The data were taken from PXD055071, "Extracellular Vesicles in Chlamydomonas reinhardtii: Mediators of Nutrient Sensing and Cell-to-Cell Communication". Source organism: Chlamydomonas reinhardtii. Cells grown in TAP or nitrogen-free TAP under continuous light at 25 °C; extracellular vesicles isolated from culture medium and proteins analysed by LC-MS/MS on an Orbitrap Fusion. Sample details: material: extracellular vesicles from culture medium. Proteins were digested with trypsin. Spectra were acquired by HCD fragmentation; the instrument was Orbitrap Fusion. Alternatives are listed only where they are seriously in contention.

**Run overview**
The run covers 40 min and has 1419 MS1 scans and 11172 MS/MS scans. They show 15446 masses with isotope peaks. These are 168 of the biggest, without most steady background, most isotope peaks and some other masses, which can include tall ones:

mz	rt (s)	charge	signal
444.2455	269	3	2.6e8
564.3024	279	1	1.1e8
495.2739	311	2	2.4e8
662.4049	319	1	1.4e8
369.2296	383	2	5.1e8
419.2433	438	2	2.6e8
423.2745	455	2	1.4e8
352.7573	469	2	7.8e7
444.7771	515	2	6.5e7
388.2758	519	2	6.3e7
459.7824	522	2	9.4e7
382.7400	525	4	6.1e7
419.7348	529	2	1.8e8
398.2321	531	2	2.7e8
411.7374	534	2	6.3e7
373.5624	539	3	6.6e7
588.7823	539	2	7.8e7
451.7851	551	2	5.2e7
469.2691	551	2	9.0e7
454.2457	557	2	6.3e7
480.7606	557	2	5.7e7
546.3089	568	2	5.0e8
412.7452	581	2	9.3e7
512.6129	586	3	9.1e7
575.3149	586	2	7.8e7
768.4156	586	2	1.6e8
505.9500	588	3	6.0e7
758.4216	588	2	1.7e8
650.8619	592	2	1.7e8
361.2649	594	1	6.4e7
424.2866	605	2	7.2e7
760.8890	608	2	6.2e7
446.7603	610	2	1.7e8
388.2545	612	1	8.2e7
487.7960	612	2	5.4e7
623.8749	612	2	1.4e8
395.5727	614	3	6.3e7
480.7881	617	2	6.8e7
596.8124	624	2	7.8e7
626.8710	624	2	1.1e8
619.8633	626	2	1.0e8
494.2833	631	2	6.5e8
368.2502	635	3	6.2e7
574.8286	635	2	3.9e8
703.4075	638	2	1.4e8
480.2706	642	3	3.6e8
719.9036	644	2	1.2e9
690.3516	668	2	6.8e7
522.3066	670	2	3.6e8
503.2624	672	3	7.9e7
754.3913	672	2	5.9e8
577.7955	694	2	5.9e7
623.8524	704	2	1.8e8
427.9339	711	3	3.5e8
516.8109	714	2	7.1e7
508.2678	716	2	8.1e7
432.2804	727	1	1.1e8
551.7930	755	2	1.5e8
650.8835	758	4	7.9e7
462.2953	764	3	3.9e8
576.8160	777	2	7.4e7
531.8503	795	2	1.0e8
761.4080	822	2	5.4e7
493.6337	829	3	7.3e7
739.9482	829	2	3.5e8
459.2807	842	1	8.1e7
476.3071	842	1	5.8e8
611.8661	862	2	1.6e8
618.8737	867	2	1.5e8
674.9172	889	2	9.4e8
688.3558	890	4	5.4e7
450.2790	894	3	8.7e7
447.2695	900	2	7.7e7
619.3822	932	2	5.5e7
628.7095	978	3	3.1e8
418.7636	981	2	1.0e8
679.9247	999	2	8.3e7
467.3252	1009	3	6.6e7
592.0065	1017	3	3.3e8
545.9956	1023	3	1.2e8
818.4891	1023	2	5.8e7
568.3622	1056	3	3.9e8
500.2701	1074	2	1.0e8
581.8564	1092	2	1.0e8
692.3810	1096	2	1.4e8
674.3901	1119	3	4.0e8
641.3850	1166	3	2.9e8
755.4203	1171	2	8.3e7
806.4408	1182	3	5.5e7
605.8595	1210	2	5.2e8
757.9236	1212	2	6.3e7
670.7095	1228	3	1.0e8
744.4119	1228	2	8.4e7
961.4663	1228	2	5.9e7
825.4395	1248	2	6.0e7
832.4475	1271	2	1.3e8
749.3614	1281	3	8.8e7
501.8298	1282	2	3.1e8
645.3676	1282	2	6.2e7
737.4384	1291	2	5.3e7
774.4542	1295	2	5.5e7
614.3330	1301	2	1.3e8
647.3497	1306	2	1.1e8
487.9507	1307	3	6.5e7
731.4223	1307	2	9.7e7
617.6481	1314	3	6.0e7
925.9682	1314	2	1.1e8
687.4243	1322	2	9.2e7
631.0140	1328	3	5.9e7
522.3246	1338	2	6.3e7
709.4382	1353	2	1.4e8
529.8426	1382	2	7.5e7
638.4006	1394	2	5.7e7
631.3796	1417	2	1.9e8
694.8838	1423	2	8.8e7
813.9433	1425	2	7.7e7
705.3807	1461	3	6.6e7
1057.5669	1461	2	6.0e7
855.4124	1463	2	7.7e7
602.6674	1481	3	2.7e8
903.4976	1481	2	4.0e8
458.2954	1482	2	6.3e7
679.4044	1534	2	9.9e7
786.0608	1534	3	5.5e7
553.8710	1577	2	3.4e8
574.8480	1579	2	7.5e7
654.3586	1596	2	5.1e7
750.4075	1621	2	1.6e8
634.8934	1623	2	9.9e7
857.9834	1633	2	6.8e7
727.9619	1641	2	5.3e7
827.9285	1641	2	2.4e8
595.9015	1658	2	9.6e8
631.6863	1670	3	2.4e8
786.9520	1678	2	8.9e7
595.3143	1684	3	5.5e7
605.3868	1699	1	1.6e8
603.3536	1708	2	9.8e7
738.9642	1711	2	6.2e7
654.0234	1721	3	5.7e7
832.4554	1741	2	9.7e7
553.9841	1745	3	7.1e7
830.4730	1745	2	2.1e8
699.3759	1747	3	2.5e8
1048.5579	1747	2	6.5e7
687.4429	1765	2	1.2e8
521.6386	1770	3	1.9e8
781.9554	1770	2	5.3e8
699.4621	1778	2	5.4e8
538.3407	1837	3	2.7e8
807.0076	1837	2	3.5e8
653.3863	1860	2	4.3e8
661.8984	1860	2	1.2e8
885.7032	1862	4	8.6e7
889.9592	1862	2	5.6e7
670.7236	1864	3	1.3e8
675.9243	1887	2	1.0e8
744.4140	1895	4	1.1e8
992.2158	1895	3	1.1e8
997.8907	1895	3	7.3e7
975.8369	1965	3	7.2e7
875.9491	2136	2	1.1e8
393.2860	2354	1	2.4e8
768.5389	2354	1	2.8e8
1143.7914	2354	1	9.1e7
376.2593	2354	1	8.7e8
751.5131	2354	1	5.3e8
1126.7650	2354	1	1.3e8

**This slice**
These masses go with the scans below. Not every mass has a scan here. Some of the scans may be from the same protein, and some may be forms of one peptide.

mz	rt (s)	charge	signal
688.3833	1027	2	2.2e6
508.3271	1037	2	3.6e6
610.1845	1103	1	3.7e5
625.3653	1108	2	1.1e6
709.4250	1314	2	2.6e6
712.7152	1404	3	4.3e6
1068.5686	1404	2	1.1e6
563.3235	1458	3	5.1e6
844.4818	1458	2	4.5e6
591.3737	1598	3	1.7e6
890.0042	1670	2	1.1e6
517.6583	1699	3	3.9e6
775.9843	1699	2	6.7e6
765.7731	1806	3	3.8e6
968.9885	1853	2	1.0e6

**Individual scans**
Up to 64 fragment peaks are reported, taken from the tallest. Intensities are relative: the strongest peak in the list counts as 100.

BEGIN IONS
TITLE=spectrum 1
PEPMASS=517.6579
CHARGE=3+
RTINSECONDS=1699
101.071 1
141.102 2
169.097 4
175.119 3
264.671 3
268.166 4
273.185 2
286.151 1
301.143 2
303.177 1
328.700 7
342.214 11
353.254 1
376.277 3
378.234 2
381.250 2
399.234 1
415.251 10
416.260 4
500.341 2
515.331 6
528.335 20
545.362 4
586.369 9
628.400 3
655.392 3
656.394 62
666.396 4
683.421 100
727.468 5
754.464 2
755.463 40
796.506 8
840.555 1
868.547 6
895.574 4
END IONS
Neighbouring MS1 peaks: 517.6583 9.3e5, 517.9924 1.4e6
Fragment assignments: [(101.071, "imm Q"), (141.102, "int PA-CO"), (169.097, "int PA"), (175.119, "y1"), (268.166, "int PAV"), (286.151, "y2-NH3"), (303.177, "y2"), (342.214, "y6²⁺"), (381.250, "int VLPA"), (399.234, "y3-NH3"), (415.251, "b3"), (416.260, "y3"), (500.341, "a4"), (515.331, "y4"), (528.335, "b4"), (586.369, "y5"), (628.400, "a5"), (656.394, "b5"), (666.396, "y6-NH3"), (683.421, "y6"), (727.468, "a6"), (755.463, "b6"), (796.506, "y7"), (840.555, "a7"), (868.547, "b7"), (895.574, "y8")]
Best candidate: [+229.1629]-AGGLQVLPAVIQR (near certain)

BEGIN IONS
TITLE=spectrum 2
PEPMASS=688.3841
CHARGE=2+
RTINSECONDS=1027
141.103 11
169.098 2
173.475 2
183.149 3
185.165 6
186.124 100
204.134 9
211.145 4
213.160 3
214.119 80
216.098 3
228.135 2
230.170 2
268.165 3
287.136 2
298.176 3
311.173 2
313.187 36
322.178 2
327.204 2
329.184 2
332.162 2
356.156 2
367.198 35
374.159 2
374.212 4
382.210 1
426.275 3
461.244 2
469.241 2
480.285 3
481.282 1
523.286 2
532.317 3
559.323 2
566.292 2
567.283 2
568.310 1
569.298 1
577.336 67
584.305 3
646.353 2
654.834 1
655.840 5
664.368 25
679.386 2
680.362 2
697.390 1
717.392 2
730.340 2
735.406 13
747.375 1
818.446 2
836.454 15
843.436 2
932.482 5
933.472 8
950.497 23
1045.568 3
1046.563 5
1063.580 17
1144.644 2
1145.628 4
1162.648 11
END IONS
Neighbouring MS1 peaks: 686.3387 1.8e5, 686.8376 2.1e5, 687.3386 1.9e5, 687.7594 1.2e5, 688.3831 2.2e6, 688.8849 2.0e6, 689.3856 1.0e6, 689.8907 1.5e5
Fragment assignments: nothing assigned
Best candidate: none found

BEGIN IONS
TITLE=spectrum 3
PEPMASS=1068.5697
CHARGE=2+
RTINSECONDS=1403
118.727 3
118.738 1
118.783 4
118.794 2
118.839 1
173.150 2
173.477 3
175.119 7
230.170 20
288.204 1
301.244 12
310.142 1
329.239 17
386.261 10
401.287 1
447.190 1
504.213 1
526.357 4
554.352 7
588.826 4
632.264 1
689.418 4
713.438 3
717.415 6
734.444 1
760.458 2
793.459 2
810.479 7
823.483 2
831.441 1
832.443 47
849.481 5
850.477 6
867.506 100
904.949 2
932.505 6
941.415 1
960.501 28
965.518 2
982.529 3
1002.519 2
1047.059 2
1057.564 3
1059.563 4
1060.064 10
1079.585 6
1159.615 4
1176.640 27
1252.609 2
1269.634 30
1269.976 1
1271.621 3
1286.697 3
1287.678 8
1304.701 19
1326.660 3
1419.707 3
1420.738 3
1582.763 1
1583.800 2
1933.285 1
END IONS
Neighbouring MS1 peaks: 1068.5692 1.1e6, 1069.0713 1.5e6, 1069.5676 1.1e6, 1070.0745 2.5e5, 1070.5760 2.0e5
Fragment assignments: [(175.119, "y1"), (230.170, "intact tag"), (288.204, "y2"), (301.244, "a1"), (310.142, "int PPD"), (329.239, "b1"), (386.261, "b2"), (401.287, "y3"), (447.190, "int PAYD"), (504.213, "int YDQP"), (526.357, "a4"), (554.352, "b4"), (588.826, "y12²⁺"), (689.418, "a5"), (713.438, "y7"), (717.415, "b5"), (793.459, "y8-NH3"), (810.479, "y8"), (832.443, "b6"), (850.477, "y9-NH3"), (867.506, "y9"), (932.505, "a7"), (960.501, "b7"), (982.529, "y10"), (1057.564, "b8"), (1059.563, "p-H2O²⁺"), (1060.064, "p-NH3²⁺"), (1079.585, "y11"), (1159.615, "y12-NH3"), (1176.640, "y12"), (1252.609, "b10-NH3"), (1269.634, "b10"), (1286.697, "y13-H2O"), (1287.678, "y13-NH3"), (1304.701, "y13"), (1326.660, "b11")]
Best candidate: [+229.1629]-VGPAYDQPPDGPPGGTILR (near certain)

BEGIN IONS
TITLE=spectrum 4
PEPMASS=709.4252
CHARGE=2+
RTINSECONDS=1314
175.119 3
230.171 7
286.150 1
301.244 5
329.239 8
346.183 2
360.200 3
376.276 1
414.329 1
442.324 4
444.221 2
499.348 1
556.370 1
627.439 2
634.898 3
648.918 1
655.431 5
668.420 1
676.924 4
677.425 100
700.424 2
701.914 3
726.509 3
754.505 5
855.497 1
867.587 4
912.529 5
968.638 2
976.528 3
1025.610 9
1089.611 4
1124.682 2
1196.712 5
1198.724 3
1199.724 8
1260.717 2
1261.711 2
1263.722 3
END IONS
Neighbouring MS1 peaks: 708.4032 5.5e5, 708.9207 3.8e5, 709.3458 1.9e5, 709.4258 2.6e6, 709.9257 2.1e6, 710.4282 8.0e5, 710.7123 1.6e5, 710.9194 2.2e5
Fragment assignments: [(175.119, "y1"), (230.171, "intact tag"), (286.150, "y2-NH3"), (301.244, "a1"), (329.239, "b1"), (414.329, "a2"), (442.324, "b2"), (499.348, "b3"), (556.370, "b4"), (627.439, "a5"), (655.431, "b5"), (677.425, "p-CH4SO²⁺"), (700.424, "p-H2O²⁺"), (726.509, "a6"), (754.505, "b6"), (867.587, "b7"), (912.529, "y9-CH4SO"), (968.638, "b8"), (976.528, "y9"), (1025.610, "y10-CH4SO"), (1089.611, "y10")]
Best candidate: [+229.1629]-VIGGVVITM[+15.9949]QR (near certain)

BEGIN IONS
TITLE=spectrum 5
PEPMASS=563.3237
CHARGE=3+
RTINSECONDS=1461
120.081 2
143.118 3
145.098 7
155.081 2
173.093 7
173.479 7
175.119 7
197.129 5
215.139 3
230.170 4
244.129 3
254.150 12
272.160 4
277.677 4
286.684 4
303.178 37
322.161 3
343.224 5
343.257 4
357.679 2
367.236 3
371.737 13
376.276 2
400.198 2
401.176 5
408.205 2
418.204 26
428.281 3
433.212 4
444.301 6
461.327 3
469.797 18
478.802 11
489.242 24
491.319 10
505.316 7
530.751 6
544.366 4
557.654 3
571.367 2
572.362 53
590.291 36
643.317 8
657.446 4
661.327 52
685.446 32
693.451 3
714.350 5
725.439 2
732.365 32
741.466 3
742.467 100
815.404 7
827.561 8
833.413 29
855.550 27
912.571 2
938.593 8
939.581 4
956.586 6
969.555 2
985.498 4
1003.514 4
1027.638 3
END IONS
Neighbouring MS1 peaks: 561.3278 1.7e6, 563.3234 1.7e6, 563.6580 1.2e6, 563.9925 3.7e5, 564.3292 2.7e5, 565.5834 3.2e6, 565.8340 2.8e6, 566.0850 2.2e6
Fragment assignments: [(145.098, "int TA-CO"), (155.081, "int TA-H2O"), (173.093, "int TA"), (175.119, "y1"), (197.129, "int LT-H2O"), (215.139, "int LT"), (230.170, "intact tag"), (244.129, "int TAA"), (254.150, "int GLT-H2O"), (272.160, "int GLT"), (303.178, "y3"), (322.161, "y7-H2O²⁺"), (343.257, "b1"), (357.679, "y8-H2O²⁺"), (400.198, "y4-H2O"), (401.176, "y4-NH3"), (408.205, "y9-H2O²⁺"), (418.204, "y4"), (444.301, "b2"), (489.242, "y5"), (544.366, "a3"), (572.362, "b3"), (590.291, "y6"), (643.317, "y7-H2O"), (657.446, "a4"), (661.327, "y7"), (685.446, "b4"), (714.350, "y8-H2O"), (725.439, "b5-NH3"), (732.365, "y8"), (742.467, "b5"), (815.404, "y9-H2O"), (827.561, "a6"), (833.413, "y9"), (855.550, "b6"), (938.593, "b7-H2O"), (939.581, "b7-NH3"), (985.498, "y11-H2O"), (1003.514, "y11"), (1027.638, "b8")]
Best candidate: [+229.1629]-LTQLGLTAATAN[+0.9840]GAR (near certain)

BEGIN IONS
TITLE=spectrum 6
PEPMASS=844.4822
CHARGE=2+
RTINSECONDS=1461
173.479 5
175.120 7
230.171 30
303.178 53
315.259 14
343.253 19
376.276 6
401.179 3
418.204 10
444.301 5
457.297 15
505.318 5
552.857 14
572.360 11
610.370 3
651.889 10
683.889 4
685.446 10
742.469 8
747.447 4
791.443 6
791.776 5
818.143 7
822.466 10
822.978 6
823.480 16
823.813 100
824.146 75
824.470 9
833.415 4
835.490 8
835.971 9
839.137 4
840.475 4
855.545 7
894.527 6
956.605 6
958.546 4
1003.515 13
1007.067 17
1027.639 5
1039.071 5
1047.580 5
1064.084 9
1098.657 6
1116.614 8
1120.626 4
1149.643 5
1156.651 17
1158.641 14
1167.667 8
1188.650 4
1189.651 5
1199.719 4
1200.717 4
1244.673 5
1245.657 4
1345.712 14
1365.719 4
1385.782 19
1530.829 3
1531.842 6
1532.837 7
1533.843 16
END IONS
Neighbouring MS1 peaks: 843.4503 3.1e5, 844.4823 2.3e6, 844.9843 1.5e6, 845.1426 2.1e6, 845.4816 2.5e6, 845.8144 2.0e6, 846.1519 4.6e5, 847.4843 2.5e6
The same neutral mass as scan 5, at another charge and at about the same time. The peaks in common include scan 5's b5, b6, b8, y1, y3, y4, y9 and y11.
Fragment assignments: [(175.120, "y1"), (230.171, "intact tag"), (303.178, "y3"), (315.259, "a1"), (343.253, "b1"), (401.179, "y4-NH3"), (418.204, "y4"), (444.301, "b2"), (572.360, "b3"), (685.446, "b4"), (742.469, "b5"), (833.415, "y9"), (835.490, "p-H2O²⁺"), (835.971, "p-NH3²⁺"), (855.545, "b6"), (956.605, "b7"), (1003.515, "y11"), (1027.639, "b8"), (1098.657, "b9"), (1116.614, "y12"), (1199.719, "b10"), (1200.717, "b10 isotope"), (1244.673, "y13"), (1345.712, "y14"), (1385.782, "b12")]
Best candidate: [+229.1629]-LTQLGLTAATAN[+0.9840]GAR (near certain)

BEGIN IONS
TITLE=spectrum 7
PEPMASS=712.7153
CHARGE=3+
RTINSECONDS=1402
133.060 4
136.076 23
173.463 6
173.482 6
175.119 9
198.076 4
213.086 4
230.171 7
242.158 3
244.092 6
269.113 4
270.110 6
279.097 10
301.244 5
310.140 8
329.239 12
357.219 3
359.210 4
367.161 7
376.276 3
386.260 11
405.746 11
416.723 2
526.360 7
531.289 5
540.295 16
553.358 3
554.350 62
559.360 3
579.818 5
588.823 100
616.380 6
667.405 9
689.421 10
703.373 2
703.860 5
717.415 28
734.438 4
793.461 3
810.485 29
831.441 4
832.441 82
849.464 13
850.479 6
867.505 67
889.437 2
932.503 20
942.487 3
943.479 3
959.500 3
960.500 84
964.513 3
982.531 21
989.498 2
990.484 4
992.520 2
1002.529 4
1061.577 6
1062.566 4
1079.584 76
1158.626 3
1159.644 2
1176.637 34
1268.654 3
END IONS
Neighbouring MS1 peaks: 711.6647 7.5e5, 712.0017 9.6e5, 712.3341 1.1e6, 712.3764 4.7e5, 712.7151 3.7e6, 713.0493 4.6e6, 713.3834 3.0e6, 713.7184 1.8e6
Same neutral mass as scan 3, at another charge and at about the same time. The peaks in common include scan 3's b7, y1, y8, y9, y10, y11, y12 and y12²⁺.
Fragment assignments: [(136.076, "imm Y"), (175.119, "y1"), (213.086, "int PD"), (230.171, "intact tag"), (244.092, "int DQ"), (270.110, "int PDG"), (279.097, "int YD"), (301.244, "a1"), (310.140, "int PPD"), (329.239, "b1"), (357.219, "y7²⁺"), (367.161, "int PPDG"), (386.260, "b2"), (405.746, "y8²⁺"), (526.360, "a4"), (531.289, "y11-H2O²⁺"), (540.295, "y11²⁺"), (554.350, "b4"), (559.360, "y5"), (579.818, "y12-H2O²⁺"), (588.823, "y12²⁺"), (616.380, "y6"), (689.421, "a5"), (717.415, "b5"), (793.461, "y8-NH3"), (810.485, "y8"), (832.441, "b6"), (850.479, "y9-NH3"), (867.505, "y9"), (932.503, "a7"), (942.487, "b7-H2O"), (943.479, "b7-NH3"), (960.500, "b7"), (964.513, "y10-H2O"), (982.531, "y10"), (1061.577, "y11-H2O"), (1062.566, "y11-NH3"), (1079.584, "y11"), (1158.626, "y12-H2O"), (1176.637, "y12")]
Best candidate: [+229.1629]-VGPAYDQPPDGPPGGTILR (near certain)

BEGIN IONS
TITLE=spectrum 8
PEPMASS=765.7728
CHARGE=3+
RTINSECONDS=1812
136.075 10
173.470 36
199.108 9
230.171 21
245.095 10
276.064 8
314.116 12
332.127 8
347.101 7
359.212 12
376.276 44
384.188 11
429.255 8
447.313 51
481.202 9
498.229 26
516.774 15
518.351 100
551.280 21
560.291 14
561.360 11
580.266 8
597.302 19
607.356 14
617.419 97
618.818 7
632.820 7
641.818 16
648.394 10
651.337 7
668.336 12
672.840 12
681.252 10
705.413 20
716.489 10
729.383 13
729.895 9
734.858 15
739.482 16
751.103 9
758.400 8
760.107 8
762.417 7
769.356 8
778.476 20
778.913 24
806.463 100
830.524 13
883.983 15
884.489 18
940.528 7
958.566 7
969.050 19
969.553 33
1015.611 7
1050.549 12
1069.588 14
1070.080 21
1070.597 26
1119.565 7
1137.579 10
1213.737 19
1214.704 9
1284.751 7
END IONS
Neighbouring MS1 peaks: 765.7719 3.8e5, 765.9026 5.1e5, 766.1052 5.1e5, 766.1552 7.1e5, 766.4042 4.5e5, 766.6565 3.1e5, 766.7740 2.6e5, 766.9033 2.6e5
Fragment assignments: [(136.075, "imm Y"), (230.171, "intact tag"), (359.212, "b1"), (672.840, "b9²⁺"), (729.383, "b10²⁺"), (739.482, "y6"), (758.400, "b4-NH3"), (778.913, "b11²⁺"), (883.983, "b13²⁺"), (884.489, "b13²⁺ isotope"), (940.528, "b14²⁺"), (969.050, "y16²⁺"), (969.553, "y16²⁺ isotope")]
Best candidate: [+229.1629]-EPYRPQNTELVPLLLQR (very likely)

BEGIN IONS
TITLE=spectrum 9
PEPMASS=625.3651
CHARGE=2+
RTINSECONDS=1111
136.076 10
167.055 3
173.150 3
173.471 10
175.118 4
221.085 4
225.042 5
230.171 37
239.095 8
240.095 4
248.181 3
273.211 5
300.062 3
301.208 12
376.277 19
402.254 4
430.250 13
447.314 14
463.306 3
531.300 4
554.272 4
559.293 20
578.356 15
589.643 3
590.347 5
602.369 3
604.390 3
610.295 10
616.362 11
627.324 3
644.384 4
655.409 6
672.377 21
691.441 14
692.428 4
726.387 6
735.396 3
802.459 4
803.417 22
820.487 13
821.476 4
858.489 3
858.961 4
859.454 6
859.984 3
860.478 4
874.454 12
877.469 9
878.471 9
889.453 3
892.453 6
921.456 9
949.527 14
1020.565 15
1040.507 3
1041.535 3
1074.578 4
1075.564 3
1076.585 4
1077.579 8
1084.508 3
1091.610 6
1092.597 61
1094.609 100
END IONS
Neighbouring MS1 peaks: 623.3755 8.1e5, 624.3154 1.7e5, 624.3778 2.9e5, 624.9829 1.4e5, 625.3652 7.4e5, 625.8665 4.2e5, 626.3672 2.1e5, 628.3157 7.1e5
Fragment assignments: [(230.171, "intact tag"), (273.211, "a1"), (301.208, "b1"), (376.277, "y1"), (402.254, "a2"), (430.250, "b2"), (447.314, "y2"), (531.300, "a3"), (559.293, "b3"), (578.356, "y3"), (616.362, "p-H2O²⁺"), (644.384, "a4"), (672.377, "b4"), (691.441, "y4"), (803.417, "b5"), (820.487, "y5"), (874.454, "b6"), (949.527, "y6")]
Best candidate: [+229.1629]-AEELMAK[+229.1629] (near certain)

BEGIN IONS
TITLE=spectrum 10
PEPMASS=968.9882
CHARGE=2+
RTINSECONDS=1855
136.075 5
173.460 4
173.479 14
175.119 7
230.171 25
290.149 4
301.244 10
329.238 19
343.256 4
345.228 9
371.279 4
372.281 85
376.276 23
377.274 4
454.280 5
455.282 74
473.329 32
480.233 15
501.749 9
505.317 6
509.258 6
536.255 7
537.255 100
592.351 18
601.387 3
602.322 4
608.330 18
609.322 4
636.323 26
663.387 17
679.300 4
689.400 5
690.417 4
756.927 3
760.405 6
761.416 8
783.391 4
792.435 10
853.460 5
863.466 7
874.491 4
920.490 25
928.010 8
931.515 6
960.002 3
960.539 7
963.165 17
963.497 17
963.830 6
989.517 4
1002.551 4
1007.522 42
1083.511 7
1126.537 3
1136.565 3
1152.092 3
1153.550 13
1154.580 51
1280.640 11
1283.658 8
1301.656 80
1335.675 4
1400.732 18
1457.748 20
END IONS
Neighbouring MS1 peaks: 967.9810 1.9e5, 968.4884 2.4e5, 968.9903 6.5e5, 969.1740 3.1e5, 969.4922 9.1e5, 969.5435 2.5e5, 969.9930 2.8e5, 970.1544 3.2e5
Fragment assignments: [(230.171, "intact tag"), (301.244, "a1"), (329.238, "b1"), (376.276, "y1"), (480.233, "b2"), (505.317, "y2"), (509.258, "a3"), (537.255, "b3"), (592.351, "y3"), (608.330, "a4"), (636.323, "b4"), (663.387, "y4"), (783.391, "b5"), (792.435, "y5"), (863.466, "y6"), (920.490, "y7"), (989.517, "y8-H2O"), (1007.522, "y8"), (1154.580, "y9"), (1283.658, "y10-H2O"), (1301.656, "y10"), (1400.732, "y11"), (1457.748, "y12")]
Best candidate: [+229.1629]-VC[+47.9847]GVFFSGAEASEK[+229.1629] (very likely)

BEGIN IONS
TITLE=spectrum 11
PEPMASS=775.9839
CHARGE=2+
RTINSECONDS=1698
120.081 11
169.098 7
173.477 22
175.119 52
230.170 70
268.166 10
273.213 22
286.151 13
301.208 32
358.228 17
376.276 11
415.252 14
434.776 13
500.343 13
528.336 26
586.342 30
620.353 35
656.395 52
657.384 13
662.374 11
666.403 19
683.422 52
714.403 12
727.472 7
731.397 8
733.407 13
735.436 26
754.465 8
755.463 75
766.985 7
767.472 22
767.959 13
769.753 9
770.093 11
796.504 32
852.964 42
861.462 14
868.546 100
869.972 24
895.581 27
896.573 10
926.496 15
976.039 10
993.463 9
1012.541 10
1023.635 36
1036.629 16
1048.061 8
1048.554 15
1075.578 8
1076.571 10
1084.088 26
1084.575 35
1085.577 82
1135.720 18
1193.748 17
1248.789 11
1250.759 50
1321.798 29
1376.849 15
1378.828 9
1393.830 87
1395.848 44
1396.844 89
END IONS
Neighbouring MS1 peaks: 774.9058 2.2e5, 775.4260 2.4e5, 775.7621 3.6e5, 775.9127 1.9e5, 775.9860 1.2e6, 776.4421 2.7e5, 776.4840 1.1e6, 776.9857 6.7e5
The same neutral mass as scan 1, in a different charge state and at about the same time. The peaks in common include that scan's b4, b5, b6, b7, y1, y6, y7 and y8.
Fragment assignments: [(169.098, "int PA"), (175.119, "y1"), (230.170, "intact tag"), (268.166, "int PAV"), (273.213, "a1"), (286.151, "y2-NH3"), (301.208, "b1"), (358.228, "b2"), (415.252, "b3"), (500.343, "a4"), (528.336, "b4"), (656.395, "b5"), (683.422, "y6"), (727.472, "a6"), (755.463, "b6"), (766.985, "p-H2O²⁺"), (767.472, "p-NH3²⁺"), (796.504, "y7"), (868.546, "b7"), (895.581, "y8"), (1023.635, "y9"), (1036.629, "b9"), (1193.748, "y11"), (1248.789, "b11"), (1250.759, "y12"), (1376.849, "b12")]
Best candidate: [+229.1629]-AGGLQVLPAVIQR (near certain)

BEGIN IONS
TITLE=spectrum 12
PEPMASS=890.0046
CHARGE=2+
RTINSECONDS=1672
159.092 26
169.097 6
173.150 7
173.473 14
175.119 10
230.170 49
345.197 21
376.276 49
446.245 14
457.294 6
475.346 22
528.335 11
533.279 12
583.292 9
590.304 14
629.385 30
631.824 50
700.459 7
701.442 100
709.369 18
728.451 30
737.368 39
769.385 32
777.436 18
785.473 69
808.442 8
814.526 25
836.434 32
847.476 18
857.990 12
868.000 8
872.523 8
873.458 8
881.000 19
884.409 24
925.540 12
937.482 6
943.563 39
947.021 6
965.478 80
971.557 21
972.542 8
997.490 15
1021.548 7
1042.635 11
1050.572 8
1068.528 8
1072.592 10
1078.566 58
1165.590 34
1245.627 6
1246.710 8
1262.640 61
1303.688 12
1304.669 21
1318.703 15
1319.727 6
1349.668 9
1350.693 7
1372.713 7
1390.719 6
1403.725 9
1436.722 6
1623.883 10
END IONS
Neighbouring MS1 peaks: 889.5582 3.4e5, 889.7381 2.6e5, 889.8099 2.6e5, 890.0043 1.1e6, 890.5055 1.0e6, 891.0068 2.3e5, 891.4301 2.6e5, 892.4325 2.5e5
Fragment assignments: [(230.170, "intact tag"), (345.197, "b1"), (376.276, "y1"), (446.245, "b2"), (475.346, "y2"), (533.279, "b3"), (590.304, "b4"), (701.442, "y4"), (709.369, "a5"), (737.368, "b5"), (808.442, "a6"), (814.526, "y5"), (836.434, "b6"), (881.000, "p-H2O²⁺"), (937.482, "a7"), (943.563, "y6"), (965.478, "b7"), (1042.635, "y7"), (1050.572, "a8"), (1078.566, "b8"), (1246.710, "y9"), (1304.669, "b10"), (1403.725, "b11")]
Best candidate: [+229.1629]-DTSGFVELPEVK[+229.1629] (near certain)

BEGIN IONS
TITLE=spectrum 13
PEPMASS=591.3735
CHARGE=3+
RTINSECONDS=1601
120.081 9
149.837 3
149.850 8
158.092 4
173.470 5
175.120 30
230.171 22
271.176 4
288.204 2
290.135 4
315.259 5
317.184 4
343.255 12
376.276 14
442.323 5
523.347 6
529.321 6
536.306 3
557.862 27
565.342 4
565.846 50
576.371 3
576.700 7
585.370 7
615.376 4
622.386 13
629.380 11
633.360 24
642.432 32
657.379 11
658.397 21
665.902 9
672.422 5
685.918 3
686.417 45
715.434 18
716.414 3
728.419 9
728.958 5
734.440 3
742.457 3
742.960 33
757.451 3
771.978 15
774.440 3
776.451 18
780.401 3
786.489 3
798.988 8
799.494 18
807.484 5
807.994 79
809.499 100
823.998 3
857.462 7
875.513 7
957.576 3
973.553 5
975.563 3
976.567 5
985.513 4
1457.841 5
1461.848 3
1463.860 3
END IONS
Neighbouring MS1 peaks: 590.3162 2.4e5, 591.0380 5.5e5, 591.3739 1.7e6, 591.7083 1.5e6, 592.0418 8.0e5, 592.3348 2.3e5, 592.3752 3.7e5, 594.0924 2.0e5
Fragment assignments: [(158.092, "y1-NH3"), (175.120, "y1"), (230.171, "intact tag"), (271.176, "y2-NH3"), (288.204, "y2"), (315.259, "a1"), (343.255, "b1"), (442.323, "b2"), (557.862, "y7²⁺"), (565.846, "b6²⁺"), (585.370, "p-H2O³⁺"), (615.376, "y8²⁺"), (622.386, "b7²⁺"), (642.432, "y5"), (658.397, "b4"), (665.902, "y9²⁺"), (686.417, "b8²⁺"), (715.434, "y10²⁺"), (734.440, "b9-NH3²⁺"), (742.960, "b9²⁺"), (757.451, "y6"), (799.494, "b10²⁺")]
Best candidate: [+229.1629]-LVTDK[+229.1629]DLQLIR (near certain)

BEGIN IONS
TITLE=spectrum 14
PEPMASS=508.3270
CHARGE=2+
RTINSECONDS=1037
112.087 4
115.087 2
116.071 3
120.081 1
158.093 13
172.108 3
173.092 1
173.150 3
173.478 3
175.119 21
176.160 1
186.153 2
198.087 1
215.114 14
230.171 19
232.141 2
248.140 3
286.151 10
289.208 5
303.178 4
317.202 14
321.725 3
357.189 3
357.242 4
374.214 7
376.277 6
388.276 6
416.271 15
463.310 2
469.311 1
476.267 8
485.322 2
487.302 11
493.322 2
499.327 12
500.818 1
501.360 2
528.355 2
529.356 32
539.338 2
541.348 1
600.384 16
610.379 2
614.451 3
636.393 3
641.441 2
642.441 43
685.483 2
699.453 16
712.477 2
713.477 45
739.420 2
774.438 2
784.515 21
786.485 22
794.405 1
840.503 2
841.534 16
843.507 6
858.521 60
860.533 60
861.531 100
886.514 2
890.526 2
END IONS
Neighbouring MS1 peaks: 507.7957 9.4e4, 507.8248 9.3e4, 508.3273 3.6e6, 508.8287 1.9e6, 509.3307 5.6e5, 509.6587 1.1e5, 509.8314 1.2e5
Fragment assignments: [(112.087, "imm R-NH3"), (158.093, "y1-NH3"), (175.119, "y1"), (215.114, "y2-NH3"), (230.171, "intact tag"), (232.141, "y2"), (286.151, "y3-NH3"), (289.208, "a1"), (303.178, "y3"), (317.202, "b1"), (357.189, "y4-NH3"), (374.214, "y4"), (388.276, "a2"), (416.271, "b2"), (487.302, "y5"), (499.327, "p-H2O²⁺"), (501.360, "a3"), (529.356, "b3"), (600.384, "y6"), (642.441, "b4"), (685.483, "a5"), (699.453, "y7"), (713.477, "b5"), (784.515, "b6"), (841.534, "b7")]
Best candidate: [+229.1629]-SVLLAAGR (near certain)

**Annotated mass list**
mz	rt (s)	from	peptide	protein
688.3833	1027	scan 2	not assigned	-
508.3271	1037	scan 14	[+229.1629]-SVLLAAGR	Phosphoglycerate mutase (A0A2K3DQE1)
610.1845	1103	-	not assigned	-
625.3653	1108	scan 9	[+229.1629]-AEELMAK[+229.1629]	EF-hand domain-containing protein (A0A2K3CSU1)
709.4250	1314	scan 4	[+229.1629]-VIGGVVITM[+15.9949]QR	Uncharacterized protein (A0A2K3E0A7)
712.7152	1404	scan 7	[+229.1629]-VGPAYDQPPDGPPGGTILR	Pherophorin domain-containing protein (A0A2K3DCL5)
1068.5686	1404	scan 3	[+229.1629]-VGPAYDQPPDGPPGGTILR	Pherophorin domain-containing protein (A0A2K3DCL5)
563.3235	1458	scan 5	[+229.1629]-LTQLGLTAATAN[+0.9840]GAR	Pherophorin domain-containing protein (A0A2K3DCL5)
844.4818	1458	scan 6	[+229.1629]-LTQLGLTAATAN[+0.9840]GAR	Pherophorin domain-containing protein (A0A2K3DCL5)
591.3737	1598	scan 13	[+229.1629]-LVTDK[+229.1629]DLQLIR	V-type proton ATPase subunit H (A8HQ97)
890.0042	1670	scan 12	[+229.1629]-DTSGFVELPEVK[+229.1629]	EF-hand domain-containing protein (A0A2K3CSU1)
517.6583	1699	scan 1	[+229.1629]-AGGLQVLPAVIQR	V-type proton ATPase subunit H (A8HQ97)
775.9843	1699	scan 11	[+229.1629]-AGGLQVLPAVIQR	V-type proton ATPase subunit H (A8HQ97)
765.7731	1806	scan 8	[+229.1629]-EPYRPQNTELVPLLLQR	Phosphoglycerate mutase (A0A2K3DQE1)
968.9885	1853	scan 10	[+229.1629]-VC[+47.9847]GVFFSGAEASEK[+229.1629]	Pherophorin domain-containing protein (A0A2K3DCL5)

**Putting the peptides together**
- Scans 1, 11 and 13: 2 peptides of V-type proton ATPase subunit H (CHLRE_01g027800v5, A8HQ97). These scans cover residues 36-46 and 214-226 of its 463 residues.
- Scans 3, 5, 6, 7 and 10: 3 peptides of Pherophorin domain-containing protein (CHLRE_09g404201v5, A0A2K3DCL5). These scans cover residues 109-142 and 414-427 of its 1339 residues.
- Scans 8 and 14: 2 peptides of Phosphoglycerate mutase (CHLRE_06g293150v5, A0A2K3DQE1). These scans cover residues 316-340 of its 350 residues.
- Scans 9 and 12: 2 peptides of EF-hand domain-containing protein (CHLRE_16g650750v5, A0A2K3CSU1). These scans cover residues 110-116 and 196-207 of its 255 residues.